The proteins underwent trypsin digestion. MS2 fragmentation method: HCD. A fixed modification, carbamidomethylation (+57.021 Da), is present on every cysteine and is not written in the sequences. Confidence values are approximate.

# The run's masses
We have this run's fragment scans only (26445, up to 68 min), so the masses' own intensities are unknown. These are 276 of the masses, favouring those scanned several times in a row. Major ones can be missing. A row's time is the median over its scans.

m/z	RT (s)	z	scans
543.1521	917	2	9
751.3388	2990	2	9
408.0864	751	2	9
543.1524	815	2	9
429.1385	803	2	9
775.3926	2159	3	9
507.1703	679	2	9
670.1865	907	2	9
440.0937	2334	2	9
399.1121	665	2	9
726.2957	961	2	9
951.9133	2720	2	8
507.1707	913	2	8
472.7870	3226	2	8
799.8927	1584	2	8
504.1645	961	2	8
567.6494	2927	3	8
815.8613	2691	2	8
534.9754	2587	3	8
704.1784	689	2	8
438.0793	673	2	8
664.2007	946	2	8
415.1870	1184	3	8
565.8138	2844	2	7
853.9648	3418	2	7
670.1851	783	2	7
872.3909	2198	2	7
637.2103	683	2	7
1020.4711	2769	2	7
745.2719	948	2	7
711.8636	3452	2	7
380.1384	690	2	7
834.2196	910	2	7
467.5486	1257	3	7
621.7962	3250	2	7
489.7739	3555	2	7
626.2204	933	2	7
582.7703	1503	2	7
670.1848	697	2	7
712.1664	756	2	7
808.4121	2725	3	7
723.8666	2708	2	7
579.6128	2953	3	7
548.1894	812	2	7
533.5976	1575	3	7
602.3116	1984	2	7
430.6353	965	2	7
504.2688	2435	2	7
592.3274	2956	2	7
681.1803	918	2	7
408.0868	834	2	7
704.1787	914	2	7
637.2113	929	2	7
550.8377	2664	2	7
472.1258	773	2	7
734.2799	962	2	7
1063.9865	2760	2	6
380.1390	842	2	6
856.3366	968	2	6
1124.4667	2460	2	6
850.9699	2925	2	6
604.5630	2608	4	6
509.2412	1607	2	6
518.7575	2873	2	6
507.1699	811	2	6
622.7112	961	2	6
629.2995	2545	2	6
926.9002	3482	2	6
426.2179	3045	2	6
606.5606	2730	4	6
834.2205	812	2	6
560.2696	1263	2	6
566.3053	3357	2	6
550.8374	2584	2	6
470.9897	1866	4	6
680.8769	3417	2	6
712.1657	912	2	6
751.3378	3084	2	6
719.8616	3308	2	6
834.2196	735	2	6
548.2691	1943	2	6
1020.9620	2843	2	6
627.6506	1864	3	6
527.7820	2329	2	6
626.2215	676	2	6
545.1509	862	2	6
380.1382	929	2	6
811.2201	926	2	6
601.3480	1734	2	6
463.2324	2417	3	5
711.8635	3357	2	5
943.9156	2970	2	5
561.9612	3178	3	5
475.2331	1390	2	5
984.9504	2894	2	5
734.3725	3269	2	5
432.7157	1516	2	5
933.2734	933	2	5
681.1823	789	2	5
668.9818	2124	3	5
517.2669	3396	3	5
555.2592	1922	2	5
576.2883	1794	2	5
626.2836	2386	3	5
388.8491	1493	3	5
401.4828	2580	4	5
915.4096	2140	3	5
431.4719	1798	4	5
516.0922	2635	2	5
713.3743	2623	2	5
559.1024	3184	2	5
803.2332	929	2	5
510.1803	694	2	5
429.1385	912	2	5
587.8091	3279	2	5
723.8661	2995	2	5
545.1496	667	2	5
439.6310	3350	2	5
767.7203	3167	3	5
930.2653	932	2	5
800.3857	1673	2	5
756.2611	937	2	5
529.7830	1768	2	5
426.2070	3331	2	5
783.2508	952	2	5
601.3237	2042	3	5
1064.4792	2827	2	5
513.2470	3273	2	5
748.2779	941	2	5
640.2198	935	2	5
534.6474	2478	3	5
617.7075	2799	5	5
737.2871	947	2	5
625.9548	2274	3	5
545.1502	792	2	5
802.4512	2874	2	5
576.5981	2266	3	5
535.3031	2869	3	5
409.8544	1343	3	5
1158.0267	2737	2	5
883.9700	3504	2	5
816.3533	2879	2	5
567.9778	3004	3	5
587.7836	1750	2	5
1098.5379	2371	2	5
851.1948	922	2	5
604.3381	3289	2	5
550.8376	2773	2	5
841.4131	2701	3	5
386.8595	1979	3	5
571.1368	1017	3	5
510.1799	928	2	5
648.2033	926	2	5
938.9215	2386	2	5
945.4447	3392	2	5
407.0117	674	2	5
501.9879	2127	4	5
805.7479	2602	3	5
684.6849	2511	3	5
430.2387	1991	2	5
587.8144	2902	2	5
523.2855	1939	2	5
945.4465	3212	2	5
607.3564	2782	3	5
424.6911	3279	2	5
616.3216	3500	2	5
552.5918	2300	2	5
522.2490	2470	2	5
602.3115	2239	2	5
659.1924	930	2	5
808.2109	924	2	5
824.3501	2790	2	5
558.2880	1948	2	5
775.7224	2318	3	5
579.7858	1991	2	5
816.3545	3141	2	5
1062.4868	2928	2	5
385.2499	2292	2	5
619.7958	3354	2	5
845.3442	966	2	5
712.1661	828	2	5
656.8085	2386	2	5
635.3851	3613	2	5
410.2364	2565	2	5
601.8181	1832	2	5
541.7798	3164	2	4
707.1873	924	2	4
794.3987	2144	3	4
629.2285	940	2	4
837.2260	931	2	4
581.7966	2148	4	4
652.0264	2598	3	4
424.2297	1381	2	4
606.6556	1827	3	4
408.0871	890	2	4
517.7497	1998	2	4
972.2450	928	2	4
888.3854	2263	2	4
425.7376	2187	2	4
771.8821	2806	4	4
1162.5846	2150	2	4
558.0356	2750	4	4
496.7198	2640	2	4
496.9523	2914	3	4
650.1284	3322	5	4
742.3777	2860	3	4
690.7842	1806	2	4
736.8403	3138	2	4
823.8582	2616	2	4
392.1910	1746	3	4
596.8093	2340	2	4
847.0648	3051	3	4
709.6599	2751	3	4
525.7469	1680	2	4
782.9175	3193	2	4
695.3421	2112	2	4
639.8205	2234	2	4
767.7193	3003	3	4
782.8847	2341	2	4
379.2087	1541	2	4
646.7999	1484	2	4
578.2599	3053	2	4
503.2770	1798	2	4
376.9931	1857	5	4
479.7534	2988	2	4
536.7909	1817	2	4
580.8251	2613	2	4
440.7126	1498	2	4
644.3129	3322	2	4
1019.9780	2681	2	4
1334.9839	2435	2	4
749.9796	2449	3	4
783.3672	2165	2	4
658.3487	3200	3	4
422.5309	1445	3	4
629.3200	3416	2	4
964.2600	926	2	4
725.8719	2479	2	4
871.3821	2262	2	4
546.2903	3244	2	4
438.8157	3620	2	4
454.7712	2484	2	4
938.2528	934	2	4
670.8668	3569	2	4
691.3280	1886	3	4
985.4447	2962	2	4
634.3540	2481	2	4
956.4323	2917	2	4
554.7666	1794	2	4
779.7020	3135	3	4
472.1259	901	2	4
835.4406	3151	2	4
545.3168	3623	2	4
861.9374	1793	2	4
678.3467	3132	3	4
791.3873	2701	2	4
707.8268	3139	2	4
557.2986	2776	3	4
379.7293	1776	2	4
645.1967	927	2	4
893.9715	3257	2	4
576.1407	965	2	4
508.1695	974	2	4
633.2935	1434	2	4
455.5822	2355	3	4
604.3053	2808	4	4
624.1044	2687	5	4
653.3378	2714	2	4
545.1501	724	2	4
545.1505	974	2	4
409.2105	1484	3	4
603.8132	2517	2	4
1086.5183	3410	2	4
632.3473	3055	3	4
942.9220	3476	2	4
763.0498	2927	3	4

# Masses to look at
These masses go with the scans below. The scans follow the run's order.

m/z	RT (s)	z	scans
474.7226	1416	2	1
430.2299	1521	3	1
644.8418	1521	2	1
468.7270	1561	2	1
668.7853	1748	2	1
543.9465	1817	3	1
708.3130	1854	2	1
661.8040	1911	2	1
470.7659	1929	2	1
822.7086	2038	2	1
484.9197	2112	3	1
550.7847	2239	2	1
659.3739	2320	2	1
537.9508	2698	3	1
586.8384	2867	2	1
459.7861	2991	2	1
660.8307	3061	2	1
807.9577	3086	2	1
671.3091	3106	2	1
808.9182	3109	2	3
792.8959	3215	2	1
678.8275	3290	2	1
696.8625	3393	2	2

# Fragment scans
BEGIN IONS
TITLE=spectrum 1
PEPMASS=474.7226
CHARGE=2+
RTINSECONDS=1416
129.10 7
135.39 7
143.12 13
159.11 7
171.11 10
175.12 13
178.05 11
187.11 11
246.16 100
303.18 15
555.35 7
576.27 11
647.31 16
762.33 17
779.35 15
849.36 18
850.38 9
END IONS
First choice: VSDATGDQR (prob. 99%)
Fragment ions: 175.12 = y1, 303.18 = y2, 576.27 = y5, 647.31 = y6, 762.33 = y7, 849.36 = y8, 187.11 = b2, 159.11 = a2

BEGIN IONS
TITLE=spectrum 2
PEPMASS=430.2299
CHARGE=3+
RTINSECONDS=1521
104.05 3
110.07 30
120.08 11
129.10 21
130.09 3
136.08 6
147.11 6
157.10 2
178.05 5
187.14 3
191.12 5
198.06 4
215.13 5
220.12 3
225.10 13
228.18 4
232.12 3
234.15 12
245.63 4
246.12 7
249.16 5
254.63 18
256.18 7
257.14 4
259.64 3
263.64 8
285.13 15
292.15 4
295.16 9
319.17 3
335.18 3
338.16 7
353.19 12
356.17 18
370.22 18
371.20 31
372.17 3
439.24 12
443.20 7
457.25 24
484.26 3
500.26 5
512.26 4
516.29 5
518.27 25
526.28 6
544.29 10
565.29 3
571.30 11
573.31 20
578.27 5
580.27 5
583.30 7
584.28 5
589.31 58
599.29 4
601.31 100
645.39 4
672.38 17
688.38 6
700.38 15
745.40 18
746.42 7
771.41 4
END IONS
First choice: RVNSSGVAFHSK (prob. 99%)
Fragment ions: 147.11 = y1, 234.15 = y2, 371.20 = y3, 518.27 = y4, 259.64 = y4²⁺, 589.31 = y5, 295.16 = y5²⁺, 688.38 = y6, 745.40 = y7, 256.18 = b2, 370.22 = b3, 457.25 = b4, 544.29 = b5, 601.31 = b6, 700.38 = b7, 771.41 = b8, 129.10 = y1-H2O, 130.09 = y1-NH3, 500.26 = y4-H2O, 571.30 = y5-H2O, 120.08 = b2-NH3²⁺, 353.19 = b3-NH3, 439.24 = b4-H2O, 220.12 = b4-H2O²⁺, 526.28 = b5-H2O, 263.64 = b5-H2O²⁺, 583.30 = b6-H2O, 584.28 = b6-NH3, 292.15 = b6-H2O²⁺, 228.18 = a2, 516.29 = a5, 573.31 = a6, 672.38 = a7, 157.10 = internal-GV, 225.10 = internal-HS, 257.14 = internal-FH-CO, 285.13 = internal-FH, 356.17 = internal-AFH, 372.17 = internal-FHS, 443.20 = internal-AFHS, 110.07 = immonium H

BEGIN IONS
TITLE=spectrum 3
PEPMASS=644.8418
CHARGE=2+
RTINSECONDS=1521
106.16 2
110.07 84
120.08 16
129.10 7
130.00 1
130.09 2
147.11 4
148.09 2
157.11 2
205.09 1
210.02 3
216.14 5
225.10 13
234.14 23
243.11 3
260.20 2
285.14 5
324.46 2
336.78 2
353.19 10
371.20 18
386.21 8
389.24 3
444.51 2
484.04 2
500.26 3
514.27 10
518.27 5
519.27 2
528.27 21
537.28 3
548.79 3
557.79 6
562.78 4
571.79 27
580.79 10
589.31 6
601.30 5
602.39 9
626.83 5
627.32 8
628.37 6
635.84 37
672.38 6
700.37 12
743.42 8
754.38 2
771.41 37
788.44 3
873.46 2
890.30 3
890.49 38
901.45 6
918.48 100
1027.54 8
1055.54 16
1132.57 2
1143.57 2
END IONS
Same neutral mass as scan 2, in a different charge state and at about the same time. Recurring here: that scan's b6, b7, b8, y1, y2, y3, y4 and y5.
First choice: RVNSSGVAFHSK (prob. 99%)
Fragment ions: 147.11 = y1, 234.14 = y2, 371.20 = y3, 518.27 = y4, 589.31 = y5, 1132.57 = y11, 601.30 = b6, 700.37 = b7, 771.41 = b8, 386.21 = b8²⁺, 918.48 = b9, 1055.54 = b10, 528.27 = b10²⁺, 571.79 = b11²⁺, 129.10 = y1-H2O, 130.09 = y1-NH3, 216.14 = y2-H2O, 500.26 = y4-H2O, 557.79 = y11-H2O²⁺, 353.19 = b3-NH3, 754.38 = b8-NH3, 901.45 = b9-NH3, 519.27 = b10-H2O²⁺, 562.78 = b11-H2O²⁺, 672.38 = a7, 743.42 = a8, 890.49 = a9, 1027.54 = a10, 635.84 = prec-H2O²⁺, 225.10 = internal-HS, 285.14 = internal-FH, 110.07 = immonium H, 120.08 = immonium F

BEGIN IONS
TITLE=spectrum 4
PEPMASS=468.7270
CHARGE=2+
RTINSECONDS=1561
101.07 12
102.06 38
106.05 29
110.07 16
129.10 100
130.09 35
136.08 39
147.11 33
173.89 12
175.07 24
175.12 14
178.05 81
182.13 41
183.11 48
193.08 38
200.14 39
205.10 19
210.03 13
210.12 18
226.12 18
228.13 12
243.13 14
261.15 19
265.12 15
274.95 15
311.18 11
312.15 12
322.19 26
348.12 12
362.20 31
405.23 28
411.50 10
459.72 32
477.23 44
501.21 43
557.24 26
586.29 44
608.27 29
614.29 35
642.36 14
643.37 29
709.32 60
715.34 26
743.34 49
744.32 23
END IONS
First choice: QVTMDTNK (prob. 98%)
Fragment ions: 147.11 = y1, 261.15 = y2, 362.20 = y3, 477.23 = y4, 608.27 = y5, 709.32 = y6, 228.13 = b2, 129.10 = y1-H2O, 130.09 = y1-NH3, 210.12 = b2-H2O, 312.15 = b3-NH3, 557.24 = b5-H2O, 101.07 = a1, 200.14 = a2, 459.72 = prec-H2O²⁺, 348.12 = internal-TMD

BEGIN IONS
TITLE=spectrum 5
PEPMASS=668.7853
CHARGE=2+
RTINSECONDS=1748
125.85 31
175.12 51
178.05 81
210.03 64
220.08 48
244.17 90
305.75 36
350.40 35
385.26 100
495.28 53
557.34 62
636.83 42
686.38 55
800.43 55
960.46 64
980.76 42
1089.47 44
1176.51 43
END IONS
First choice: CSECNEATPIR (prob. 99%)
Fragment ions: 175.12 = y1, 385.26 = y3, 557.34 = y5, 686.38 = y6, 800.43 = y7, 960.46 = y8, 1176.51 = y10, 220.08 = a2

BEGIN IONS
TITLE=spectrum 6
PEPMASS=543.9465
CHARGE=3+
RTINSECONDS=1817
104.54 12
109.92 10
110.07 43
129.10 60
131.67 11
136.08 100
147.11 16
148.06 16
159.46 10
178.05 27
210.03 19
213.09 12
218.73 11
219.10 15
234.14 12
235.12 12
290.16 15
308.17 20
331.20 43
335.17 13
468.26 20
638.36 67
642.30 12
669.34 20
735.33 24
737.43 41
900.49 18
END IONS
First choice: EKAN[Deamidated]GASAYVGIHPSK (prob. 90%)
Fragment ions: 147.11 = y1, 234.14 = y2, 331.20 = y3, 468.26 = y4, 638.36 = y6, 737.43 = y7, 900.49 = y8, 129.10 = y1-H2O, 235.12 = internal-HP, 308.17 = internal-GIH, 110.07 = immonium H, 136.08 = immonium Y

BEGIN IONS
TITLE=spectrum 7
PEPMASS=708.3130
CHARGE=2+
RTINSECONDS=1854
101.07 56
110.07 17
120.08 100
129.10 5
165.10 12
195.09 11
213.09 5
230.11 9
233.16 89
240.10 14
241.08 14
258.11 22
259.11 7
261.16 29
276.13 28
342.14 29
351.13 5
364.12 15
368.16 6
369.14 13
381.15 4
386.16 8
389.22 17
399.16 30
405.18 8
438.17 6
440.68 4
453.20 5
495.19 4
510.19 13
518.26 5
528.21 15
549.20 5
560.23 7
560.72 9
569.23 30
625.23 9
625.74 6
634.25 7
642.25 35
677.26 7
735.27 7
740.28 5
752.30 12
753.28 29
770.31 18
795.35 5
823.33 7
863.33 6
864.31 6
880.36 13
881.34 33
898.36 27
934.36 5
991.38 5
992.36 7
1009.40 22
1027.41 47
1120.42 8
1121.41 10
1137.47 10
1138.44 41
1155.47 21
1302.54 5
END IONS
First choice: LFQEQQNEGHGE (prob. 99%)
Fragment ions: 342.14 = y3, 399.16 = y4, 528.21 = y5, 642.25 = y6, 770.31 = y7, 898.36 = y8, 1027.41 = y9, 1155.47 = y10, 1302.54 = y11, 261.16 = b2, 389.22 = b3, 518.26 = b4, 381.15 = y4-H2O, 510.19 = y5-H2O, 625.23 = y6-NH3, 752.30 = y7-H2O, 753.28 = y7-NH3, 880.36 = y8-H2O, 881.34 = y8-NH3, 440.68 = y8-H2O²⁺, 1009.40 = y9-H2O, 1137.47 = y10-H2O, 1138.44 = y10-NH3, 569.23 = y10-H2O²⁺, 233.16 = a2, 230.11 = internal-QE-CO, 240.10 = internal-QE-H2O, 258.11 = internal-QE, 276.13 = internal-FQ, 368.16 = internal-QEQ-H2O, 386.16 = internal-QEQ, 405.18 = internal-FQE, 438.17 = internal-NEGH, 101.07 = immonium Q, 110.07 = immonium H, 120.08 = immonium F

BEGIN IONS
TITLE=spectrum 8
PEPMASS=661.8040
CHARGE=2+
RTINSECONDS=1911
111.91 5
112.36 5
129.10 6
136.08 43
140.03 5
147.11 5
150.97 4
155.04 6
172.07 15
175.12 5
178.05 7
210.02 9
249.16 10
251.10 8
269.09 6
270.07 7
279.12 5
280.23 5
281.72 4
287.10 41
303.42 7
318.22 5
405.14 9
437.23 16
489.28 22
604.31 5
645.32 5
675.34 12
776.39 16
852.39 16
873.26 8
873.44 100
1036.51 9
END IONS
First choice: GNDYPTADGTGVR (prob. 99%)
Fragment ions: 175.12 = y1, 489.28 = y5, 675.34 = y7, 776.39 = y8, 873.44 = y9, 437.23 = y9²⁺, 1036.51 = y10, 172.07 = b2, 287.10 = b3, 155.04 = b2-NH3, 269.09 = b3-H2O, 270.07 = b3-NH3, 136.08 = immonium Y

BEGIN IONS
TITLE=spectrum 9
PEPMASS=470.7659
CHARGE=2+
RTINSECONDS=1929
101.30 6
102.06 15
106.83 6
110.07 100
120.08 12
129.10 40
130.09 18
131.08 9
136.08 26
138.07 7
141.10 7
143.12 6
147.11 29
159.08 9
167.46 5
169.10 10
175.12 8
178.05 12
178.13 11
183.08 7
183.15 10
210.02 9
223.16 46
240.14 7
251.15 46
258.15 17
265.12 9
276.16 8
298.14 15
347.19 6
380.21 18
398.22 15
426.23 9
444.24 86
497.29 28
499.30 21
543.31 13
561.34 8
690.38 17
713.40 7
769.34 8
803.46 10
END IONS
First choice: HLFVPAEK (prob. 99%)
Fragment ions: 147.11 = y1, 276.16 = y2, 347.19 = y3, 444.24 = y4, 543.31 = y5, 690.38 = y6, 251.15 = b2, 398.22 = b3, 497.29 = b4, 129.10 = y1-H2O, 130.09 = y1-NH3, 258.15 = y2-H2O, 426.23 = y4-H2O, 380.21 = b3-H2O, 223.16 = a2, 141.10 = internal-PA-CO, 169.10 = internal-PA, 298.14 = internal-PAE, 102.06 = immonium E, 110.07 = immonium H, 120.08 = immonium F

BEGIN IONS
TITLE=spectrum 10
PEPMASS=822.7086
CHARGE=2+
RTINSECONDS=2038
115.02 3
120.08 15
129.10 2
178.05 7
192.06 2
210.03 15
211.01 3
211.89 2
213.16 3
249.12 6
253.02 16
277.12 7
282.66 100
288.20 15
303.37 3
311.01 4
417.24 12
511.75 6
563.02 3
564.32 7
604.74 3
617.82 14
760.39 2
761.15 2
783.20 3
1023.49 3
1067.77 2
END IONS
First choice: none found

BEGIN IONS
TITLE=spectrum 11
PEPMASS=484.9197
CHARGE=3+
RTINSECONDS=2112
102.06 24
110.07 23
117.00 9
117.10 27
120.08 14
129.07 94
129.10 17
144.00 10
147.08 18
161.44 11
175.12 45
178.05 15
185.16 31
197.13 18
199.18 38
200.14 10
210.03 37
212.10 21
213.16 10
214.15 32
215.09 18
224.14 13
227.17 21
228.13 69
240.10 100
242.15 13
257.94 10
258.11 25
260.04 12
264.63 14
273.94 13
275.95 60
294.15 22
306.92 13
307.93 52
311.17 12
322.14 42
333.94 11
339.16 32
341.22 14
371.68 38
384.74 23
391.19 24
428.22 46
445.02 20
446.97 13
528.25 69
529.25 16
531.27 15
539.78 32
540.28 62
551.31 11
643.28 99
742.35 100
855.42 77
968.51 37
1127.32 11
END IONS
First choice: EQVQIIVDHTDR (prob. 99%)
Fragment ions: 175.12 = y1, 391.19 = y3, 528.25 = y4, 264.63 = y4²⁺, 643.28 = y5, 322.14 = y5²⁺, 742.35 = y6, 371.68 = y6²⁺, 855.42 = y7, 428.22 = y7²⁺, 968.51 = y8, 258.11 = b2, 539.78 = y9-H2O²⁺, 540.28 = y9-NH3²⁺, 240.10 = b2-H2O, 339.16 = b3-H2O, 102.06 = a1, 185.16 = internal-IV-CO, 199.18 = internal-II-CO, 200.14 = internal-QV-CO, 213.16 = internal-IV, 214.15 = internal-QI-CO, 227.17 = internal-II, 228.13 = internal-QV, 242.15 = internal-QI, 341.22 = internal-VQI, 110.07 = immonium H

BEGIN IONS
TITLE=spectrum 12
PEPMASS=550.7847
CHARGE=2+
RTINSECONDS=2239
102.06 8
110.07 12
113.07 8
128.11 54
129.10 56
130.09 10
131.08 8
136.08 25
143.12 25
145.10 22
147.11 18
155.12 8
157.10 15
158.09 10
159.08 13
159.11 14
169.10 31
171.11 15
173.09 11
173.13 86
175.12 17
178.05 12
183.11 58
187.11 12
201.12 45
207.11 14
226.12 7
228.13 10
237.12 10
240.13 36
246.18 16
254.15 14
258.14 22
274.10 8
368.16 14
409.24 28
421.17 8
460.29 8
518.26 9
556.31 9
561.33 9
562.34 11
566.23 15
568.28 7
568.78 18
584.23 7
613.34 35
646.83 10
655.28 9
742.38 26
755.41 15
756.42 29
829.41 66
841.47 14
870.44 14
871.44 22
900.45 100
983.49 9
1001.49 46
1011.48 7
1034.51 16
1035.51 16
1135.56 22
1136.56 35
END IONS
First choice: VTASEGFYVK (prob. 99%)
Fragment ions: 147.11 = y1, 246.18 = y2, 409.24 = y3, 556.31 = y4, 613.34 = y5, 742.38 = y6, 829.41 = y7, 900.45 = y8, 1001.49 = y9, 201.12 = b2, 129.10 = y1-H2O, 130.09 = y1-NH3, 983.49 = y9-H2O, 183.11 = b2-H2O, 254.15 = b3-H2O, 173.13 = a2, 131.08 = internal-AS-CO, 145.10 = internal-TA-CO, 159.08 = internal-AS, 173.09 = internal-TA, 274.10 = internal-SEG, 368.16 = internal-GFY, 421.17 = internal-SEGF, 102.06 = immonium E, 136.08 = immonium Y

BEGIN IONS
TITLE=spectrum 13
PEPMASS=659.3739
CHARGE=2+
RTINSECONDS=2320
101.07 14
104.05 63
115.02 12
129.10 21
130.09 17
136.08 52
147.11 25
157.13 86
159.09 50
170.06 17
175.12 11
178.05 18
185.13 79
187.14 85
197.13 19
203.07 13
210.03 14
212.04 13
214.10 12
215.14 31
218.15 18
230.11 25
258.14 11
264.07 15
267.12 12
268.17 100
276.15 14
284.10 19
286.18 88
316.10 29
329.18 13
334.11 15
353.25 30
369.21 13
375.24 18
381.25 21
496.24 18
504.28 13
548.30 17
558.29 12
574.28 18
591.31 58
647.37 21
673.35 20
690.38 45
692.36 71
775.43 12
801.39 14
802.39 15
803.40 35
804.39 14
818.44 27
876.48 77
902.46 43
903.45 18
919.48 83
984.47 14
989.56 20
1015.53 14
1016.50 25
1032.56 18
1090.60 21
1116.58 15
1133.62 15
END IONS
First choice: ALTITQVSER[Deamidated]AK (prob. 90%)
Fragment ions: 147.11 = y1, 218.15 = y2, 375.24 = y3, 504.28 = y4, 591.31 = y5, 690.38 = y6, 818.44 = y7, 919.48 = y8, 1032.56 = y9, 1133.62 = y10, 185.13 = b2, 286.18 = b3, 129.10 = y1-H2O, 130.09 = y1-NH3, 574.28 = y5-NH3, 673.35 = y6-NH3, 902.46 = y8-NH3, 1015.53 = y9-NH3, 1116.58 = y10-NH3, 268.17 = b3-H2O, 381.25 = b4-H2O, 157.13 = a2, 187.14 = internal-LT-CO, 197.13 = internal-LT-H2O, 215.14 = internal-LT, 230.11 = internal-TQ, 329.18 = internal-TQV, 101.07 = immonium Q

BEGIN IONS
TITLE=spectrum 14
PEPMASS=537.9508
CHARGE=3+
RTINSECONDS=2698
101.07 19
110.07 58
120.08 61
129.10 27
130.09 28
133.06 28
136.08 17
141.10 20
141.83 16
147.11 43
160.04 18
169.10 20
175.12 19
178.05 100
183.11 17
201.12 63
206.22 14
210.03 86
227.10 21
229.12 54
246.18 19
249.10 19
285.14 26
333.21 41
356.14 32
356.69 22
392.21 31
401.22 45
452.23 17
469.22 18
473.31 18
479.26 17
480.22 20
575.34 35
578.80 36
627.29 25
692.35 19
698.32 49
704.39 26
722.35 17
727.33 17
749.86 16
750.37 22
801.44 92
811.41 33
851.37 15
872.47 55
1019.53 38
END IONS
First choice: LDVQHFAPEEISVK (prob. 99%)
Fragment ions: 147.11 = y1, 246.18 = y2, 333.21 = y3, 575.34 = y5, 704.39 = y6, 801.44 = y7, 401.22 = y7²⁺, 872.47 = y8, 1019.53 = y9, 578.80 = y10²⁺, 692.35 = y12²⁺, 229.12 = b2, 811.41 = b7, 129.10 = y1-H2O, 130.09 = y1-NH3, 392.21 = y7-H2O²⁺, 722.35 = b6-H2O, 201.12 = a2, 141.10 = internal-AP-CO, 169.10 = internal-AP, 227.10 = internal-PE, 285.14 = internal-HF, 356.14 = internal-PEE, 480.22 = internal-DVQH, 101.07 = immonium Q, 110.07 = immonium H, 120.08 = immonium F

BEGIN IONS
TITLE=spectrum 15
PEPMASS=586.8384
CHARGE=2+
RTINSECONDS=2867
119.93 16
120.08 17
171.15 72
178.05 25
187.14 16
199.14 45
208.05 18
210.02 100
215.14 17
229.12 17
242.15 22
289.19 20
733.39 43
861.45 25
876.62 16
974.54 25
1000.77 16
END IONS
First choice: VVLQAMIEAAK (prob. 45%); or VVLQAMLEAAK (prob. 45%)
Fragment ions (best match): 289.19 = y3, 733.39 = y7, 861.45 = y8, 974.54 = y9, 199.14 = b2, 171.15 = a2, 242.15 = internal-LQ

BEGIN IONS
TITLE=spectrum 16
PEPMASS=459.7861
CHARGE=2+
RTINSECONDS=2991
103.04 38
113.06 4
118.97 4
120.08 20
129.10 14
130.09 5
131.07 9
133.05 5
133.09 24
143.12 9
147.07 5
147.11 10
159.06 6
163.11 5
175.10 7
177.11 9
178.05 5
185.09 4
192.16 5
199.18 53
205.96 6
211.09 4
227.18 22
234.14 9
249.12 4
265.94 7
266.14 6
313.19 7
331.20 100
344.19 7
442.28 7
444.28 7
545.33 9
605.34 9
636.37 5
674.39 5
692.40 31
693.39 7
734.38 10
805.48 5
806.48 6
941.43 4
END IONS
First choice: LLFTIPSK (prob. 99%)
Fragment ions: 147.11 = y1, 234.14 = y2, 331.20 = y3, 444.28 = y4, 545.33 = y5, 692.40 = y6, 805.48 = y7, 227.18 = b2, 129.10 = y1-H2O, 130.09 = y1-NH3, 313.19 = y3-H2O, 674.39 = y6-H2O, 199.18 = a2, 185.09 = internal-PS, 249.12 = internal-FT, 120.08 = immonium F

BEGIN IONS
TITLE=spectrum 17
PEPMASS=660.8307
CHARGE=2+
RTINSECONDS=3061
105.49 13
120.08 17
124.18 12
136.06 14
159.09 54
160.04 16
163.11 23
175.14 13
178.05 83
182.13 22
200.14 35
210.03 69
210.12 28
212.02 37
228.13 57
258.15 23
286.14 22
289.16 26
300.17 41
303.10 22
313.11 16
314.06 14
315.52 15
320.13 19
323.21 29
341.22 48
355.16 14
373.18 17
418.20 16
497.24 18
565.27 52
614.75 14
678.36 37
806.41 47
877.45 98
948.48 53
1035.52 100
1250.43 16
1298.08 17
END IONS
First choice: DGLSAAQIFENR (prob. 99%)
Fragment ions: 289.16 = y2, 418.20 = y3, 565.27 = y4, 678.36 = y5, 806.41 = y6, 877.45 = y7, 948.48 = y8, 1035.52 = y9, 286.14 = b3, 373.18 = b4, 355.16 = b4-H2O, 497.24 = b6-H2O, 258.15 = a3, 120.08 = immonium F

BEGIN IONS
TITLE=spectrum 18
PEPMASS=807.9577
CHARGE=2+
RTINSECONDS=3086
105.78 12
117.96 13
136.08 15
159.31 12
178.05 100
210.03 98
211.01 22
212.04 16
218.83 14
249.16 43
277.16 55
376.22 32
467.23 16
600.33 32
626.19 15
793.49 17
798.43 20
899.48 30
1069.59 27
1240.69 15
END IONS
First choice: YIVVAGITPTPLGEGK (prob. 70%)
Fragment ions: 600.33 = y6, 798.43 = y8, 899.48 = y9, 1069.59 = y11, 277.16 = b2, 376.22 = b3, 249.16 = a2, 136.08 = immonium Y

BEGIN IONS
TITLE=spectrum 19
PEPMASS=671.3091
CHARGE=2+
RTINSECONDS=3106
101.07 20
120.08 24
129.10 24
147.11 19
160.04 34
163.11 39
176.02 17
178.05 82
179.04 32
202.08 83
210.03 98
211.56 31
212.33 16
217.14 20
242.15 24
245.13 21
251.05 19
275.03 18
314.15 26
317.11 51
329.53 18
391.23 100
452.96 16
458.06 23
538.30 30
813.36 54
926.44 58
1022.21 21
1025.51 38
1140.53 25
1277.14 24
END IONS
First choice: NSDVICDFPFK (prob. 99%)
Fragment ions: 147.11 = y1, 391.23 = y3, 538.30 = y4, 813.36 = y6, 926.44 = y7, 1025.51 = y8, 1140.53 = y9, 202.08 = b2, 317.11 = b3, 129.10 = y1-H2O, 217.14 = internal-FP-CO, 245.13 = internal-FP, 120.08 = immonium F

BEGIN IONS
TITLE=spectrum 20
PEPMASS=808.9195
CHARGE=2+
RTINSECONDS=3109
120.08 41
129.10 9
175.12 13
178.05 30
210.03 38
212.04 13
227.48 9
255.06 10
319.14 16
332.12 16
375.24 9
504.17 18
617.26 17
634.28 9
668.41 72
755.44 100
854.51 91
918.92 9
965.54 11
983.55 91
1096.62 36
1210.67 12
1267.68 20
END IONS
First choice: DSFGNLEVSPPVTVR (prob. 99%)
Fragment ions: 175.12 = y1, 375.24 = y3, 668.41 = y6, 755.44 = y7, 854.51 = y8, 983.55 = y9, 1096.62 = y10, 1210.67 = y11, 1267.68 = y12, 634.28 = b6, 965.54 = y9-H2O, 332.12 = b3-H2O, 504.17 = b5-NH3, 617.26 = b6-NH3, 319.14 = internal-FGN, 120.08 = immonium F

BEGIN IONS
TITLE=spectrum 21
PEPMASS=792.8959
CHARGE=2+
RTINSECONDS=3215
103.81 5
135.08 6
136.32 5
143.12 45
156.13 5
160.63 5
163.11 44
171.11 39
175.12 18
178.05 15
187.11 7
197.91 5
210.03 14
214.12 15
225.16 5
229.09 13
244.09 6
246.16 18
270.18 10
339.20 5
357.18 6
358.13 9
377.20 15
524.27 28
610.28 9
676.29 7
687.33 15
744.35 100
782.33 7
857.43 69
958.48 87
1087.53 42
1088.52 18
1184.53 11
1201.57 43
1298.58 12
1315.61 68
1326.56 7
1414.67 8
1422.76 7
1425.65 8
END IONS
First choice: GIVNNETLGYFMAR (prob. 99%)
Fragment ions: 175.12 = y1, 246.16 = y2, 377.20 = y3, 524.27 = y4, 687.33 = y5, 744.35 = y6, 857.43 = y7, 958.48 = y8, 1087.53 = y9, 1201.57 = y10, 1315.61 = y11, 1414.67 = y12, 171.11 = b2, 270.18 = b3, 1184.53 = y10-NH3, 1298.58 = y11-NH3, 610.28 = b6-NH3, 143.12 = a2, 214.12 = internal-VN, 229.09 = internal-NN, 244.09 = internal-NE, 358.13 = internal-NNE

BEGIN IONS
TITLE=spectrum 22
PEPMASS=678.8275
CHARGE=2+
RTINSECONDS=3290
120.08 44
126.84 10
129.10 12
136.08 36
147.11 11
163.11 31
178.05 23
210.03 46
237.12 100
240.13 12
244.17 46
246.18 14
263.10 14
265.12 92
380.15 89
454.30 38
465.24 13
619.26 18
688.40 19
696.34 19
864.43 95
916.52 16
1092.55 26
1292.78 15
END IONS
First choice: TYDLPAMFGDVK (prob. 99%)
Fragment ions: 147.11 = y1, 246.18 = y2, 696.34 = y6, 864.43 = y8, 1092.55 = y10, 265.12 = b2, 380.15 = b3, 129.10 = y1-H2O, 237.12 = a2, 619.26 = internal-PAMFGD, 120.08 = immonium F, 136.08 = immonium Y

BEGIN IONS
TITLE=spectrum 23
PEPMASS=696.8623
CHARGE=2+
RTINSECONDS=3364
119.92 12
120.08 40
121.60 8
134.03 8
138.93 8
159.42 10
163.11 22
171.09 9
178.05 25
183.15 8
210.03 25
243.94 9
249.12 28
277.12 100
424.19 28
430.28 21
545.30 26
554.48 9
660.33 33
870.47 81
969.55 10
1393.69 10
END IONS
First choice: FEFVPIN[Deamidated]DIAAR (prob. 99%)
Fragment ions: 430.28 = y4, 545.30 = y5, 660.33 = y6, 870.47 = y8, 277.12 = b2, 424.19 = b3, 249.12 = a2, 120.08 = immonium F

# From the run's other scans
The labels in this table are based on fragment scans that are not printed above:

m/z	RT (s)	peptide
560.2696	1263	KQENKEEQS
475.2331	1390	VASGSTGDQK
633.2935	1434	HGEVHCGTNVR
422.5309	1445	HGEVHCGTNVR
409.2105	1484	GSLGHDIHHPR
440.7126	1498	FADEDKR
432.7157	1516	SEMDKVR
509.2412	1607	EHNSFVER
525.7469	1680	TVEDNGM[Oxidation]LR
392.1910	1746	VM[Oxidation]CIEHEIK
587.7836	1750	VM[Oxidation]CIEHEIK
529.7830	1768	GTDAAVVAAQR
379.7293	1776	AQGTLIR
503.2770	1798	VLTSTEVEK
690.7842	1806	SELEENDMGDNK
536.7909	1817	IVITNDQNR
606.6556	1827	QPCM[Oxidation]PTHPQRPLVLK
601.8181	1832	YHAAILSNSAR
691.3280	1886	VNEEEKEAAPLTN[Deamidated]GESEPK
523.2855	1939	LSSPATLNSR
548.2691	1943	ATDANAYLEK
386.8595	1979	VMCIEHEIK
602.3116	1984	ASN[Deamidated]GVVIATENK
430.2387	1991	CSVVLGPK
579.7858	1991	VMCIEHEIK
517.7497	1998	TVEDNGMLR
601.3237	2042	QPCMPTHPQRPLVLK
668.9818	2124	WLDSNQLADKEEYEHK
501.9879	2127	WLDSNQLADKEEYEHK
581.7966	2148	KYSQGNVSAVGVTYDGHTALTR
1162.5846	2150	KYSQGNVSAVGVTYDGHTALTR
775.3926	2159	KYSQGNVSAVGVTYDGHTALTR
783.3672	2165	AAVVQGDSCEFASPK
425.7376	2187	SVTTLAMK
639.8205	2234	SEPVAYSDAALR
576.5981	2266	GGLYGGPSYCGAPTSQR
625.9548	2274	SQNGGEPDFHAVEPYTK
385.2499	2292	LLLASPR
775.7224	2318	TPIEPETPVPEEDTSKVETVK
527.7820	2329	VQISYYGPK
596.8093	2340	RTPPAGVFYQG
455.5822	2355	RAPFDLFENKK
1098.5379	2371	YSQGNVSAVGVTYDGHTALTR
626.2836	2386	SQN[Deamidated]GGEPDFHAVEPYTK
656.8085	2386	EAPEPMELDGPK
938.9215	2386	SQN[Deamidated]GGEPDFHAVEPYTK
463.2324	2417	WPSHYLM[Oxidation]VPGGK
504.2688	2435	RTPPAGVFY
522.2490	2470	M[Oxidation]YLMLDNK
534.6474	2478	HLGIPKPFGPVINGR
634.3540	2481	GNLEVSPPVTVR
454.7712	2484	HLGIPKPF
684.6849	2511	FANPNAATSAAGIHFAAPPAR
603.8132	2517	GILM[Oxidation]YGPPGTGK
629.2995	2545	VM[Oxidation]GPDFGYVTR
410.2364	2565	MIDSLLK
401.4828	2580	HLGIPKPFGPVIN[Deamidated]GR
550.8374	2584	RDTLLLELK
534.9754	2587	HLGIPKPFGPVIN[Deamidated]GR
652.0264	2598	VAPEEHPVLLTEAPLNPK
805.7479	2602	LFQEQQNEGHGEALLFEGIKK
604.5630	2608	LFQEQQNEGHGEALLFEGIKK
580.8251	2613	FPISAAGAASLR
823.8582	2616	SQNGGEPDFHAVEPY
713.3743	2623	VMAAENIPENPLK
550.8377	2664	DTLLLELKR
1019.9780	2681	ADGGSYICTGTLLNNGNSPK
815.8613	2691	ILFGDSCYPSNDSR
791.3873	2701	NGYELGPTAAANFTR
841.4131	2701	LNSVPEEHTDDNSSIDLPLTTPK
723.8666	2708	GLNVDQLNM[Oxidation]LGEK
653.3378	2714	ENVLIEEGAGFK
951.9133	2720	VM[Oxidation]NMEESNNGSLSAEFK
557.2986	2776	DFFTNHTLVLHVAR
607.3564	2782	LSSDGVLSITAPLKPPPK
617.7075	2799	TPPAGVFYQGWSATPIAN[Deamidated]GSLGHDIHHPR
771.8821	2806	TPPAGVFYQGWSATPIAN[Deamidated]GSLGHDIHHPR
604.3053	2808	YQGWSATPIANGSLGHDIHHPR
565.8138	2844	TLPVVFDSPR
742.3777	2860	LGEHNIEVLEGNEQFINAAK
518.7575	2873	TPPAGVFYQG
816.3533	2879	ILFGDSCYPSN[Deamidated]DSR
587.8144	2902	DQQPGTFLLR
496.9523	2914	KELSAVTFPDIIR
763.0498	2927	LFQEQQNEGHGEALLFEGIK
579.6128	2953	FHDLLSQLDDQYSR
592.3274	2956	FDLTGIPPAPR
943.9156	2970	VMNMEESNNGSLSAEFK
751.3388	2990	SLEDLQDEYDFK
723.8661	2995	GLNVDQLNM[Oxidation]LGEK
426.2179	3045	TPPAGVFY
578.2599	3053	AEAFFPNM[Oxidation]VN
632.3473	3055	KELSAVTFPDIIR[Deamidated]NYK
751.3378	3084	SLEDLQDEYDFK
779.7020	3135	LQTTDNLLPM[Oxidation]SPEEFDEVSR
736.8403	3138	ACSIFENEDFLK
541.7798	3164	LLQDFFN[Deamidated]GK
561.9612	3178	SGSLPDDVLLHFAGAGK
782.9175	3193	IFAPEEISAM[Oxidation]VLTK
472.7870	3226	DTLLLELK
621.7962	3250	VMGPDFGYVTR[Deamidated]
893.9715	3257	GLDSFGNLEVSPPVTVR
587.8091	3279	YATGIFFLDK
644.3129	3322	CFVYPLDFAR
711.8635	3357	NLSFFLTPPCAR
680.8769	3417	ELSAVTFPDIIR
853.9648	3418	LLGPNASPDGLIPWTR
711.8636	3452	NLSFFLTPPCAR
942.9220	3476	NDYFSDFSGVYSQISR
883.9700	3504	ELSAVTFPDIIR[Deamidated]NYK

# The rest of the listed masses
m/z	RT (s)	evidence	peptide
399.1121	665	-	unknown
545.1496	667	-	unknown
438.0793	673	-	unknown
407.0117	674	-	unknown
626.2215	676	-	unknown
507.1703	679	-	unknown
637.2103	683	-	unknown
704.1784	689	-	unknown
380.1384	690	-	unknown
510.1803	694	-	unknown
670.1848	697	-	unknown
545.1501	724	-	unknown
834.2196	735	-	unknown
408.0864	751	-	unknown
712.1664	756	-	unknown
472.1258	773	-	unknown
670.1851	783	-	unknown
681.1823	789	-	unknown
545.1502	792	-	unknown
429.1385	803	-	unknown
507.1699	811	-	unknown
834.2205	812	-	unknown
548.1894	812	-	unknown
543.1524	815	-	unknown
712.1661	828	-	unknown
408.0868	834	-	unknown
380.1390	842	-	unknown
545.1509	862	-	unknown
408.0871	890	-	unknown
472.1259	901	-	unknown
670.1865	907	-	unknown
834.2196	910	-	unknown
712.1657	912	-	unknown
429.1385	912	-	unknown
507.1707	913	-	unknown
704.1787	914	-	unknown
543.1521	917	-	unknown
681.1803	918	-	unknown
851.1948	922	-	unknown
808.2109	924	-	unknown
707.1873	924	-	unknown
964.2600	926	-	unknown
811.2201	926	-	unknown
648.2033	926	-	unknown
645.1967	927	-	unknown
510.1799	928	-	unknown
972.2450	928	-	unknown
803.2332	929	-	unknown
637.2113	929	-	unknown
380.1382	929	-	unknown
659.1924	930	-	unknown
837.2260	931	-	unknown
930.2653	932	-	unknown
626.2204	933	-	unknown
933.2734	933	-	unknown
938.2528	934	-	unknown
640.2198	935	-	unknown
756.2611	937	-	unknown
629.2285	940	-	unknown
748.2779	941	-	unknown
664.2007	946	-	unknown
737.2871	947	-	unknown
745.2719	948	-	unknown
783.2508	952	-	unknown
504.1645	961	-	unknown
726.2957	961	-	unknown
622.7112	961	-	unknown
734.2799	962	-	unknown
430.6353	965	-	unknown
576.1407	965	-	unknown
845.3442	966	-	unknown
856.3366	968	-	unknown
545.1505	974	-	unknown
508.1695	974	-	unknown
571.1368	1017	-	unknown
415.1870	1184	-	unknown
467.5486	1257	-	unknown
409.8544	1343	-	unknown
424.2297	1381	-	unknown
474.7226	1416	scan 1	VSDATGDQR
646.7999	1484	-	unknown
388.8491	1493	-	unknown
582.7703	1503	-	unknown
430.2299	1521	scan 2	RVNSSGVAFHSK
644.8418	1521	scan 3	RVNSSGVAFHSK
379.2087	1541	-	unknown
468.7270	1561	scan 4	QVTMDTNK
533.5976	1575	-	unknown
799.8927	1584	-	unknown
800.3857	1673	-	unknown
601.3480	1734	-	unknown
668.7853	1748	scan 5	CSECNEATPIR
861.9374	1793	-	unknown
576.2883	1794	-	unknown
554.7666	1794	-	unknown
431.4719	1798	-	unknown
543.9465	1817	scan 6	EKAN[Deamidated]GASAYVGIHPSK
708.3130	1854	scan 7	LFQEQQNEGHGE
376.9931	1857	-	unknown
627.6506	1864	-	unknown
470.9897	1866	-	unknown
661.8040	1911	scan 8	GNDYPTADGTGVR
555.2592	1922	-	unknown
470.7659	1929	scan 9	HLFVPAEK
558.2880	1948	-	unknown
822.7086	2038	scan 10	unknown
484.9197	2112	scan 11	EQVQIIVDHTDR
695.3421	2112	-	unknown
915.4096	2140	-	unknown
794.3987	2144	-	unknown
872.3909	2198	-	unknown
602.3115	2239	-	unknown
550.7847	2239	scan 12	VTASEGFYVK
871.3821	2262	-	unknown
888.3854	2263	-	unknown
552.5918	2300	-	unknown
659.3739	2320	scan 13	ALTITQVSER[Deamidated]AK
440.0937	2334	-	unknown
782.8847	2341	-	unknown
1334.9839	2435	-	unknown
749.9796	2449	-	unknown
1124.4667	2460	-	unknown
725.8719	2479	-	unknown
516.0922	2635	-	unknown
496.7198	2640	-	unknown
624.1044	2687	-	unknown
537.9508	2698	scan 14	LDVQHFAPEEISVK
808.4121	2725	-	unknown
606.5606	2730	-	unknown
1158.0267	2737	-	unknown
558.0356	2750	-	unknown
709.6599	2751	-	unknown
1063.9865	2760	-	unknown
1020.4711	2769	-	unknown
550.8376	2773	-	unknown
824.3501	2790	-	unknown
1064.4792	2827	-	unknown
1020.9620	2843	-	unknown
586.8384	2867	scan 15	VVLQAMIEAAK (I or L uncertain)
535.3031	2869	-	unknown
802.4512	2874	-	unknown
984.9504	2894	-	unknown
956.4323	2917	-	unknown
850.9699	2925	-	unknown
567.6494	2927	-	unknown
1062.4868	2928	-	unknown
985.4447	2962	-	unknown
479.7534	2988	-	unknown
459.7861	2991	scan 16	LLFTIPSK
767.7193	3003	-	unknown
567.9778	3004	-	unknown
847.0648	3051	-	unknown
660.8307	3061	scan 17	DGLSAAQIFENR
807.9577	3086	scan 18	YIVVAGITPTPLGEGK (uncertain)
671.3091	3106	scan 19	NSDVICDFPFK
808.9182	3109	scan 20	DSFGNLEVSPPVTVR
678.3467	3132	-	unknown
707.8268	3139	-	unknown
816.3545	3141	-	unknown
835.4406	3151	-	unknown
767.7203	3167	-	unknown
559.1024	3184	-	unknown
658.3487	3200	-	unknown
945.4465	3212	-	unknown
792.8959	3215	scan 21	GIVNNETLGYFMAR
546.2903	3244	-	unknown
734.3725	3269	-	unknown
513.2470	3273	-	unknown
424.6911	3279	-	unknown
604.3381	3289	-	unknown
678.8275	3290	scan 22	TYDLPAMFGDVK
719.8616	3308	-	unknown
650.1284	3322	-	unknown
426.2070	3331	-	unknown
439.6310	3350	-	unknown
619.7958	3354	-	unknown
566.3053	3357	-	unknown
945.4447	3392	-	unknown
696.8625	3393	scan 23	FEFVPIN[Deamidated]DIAAR
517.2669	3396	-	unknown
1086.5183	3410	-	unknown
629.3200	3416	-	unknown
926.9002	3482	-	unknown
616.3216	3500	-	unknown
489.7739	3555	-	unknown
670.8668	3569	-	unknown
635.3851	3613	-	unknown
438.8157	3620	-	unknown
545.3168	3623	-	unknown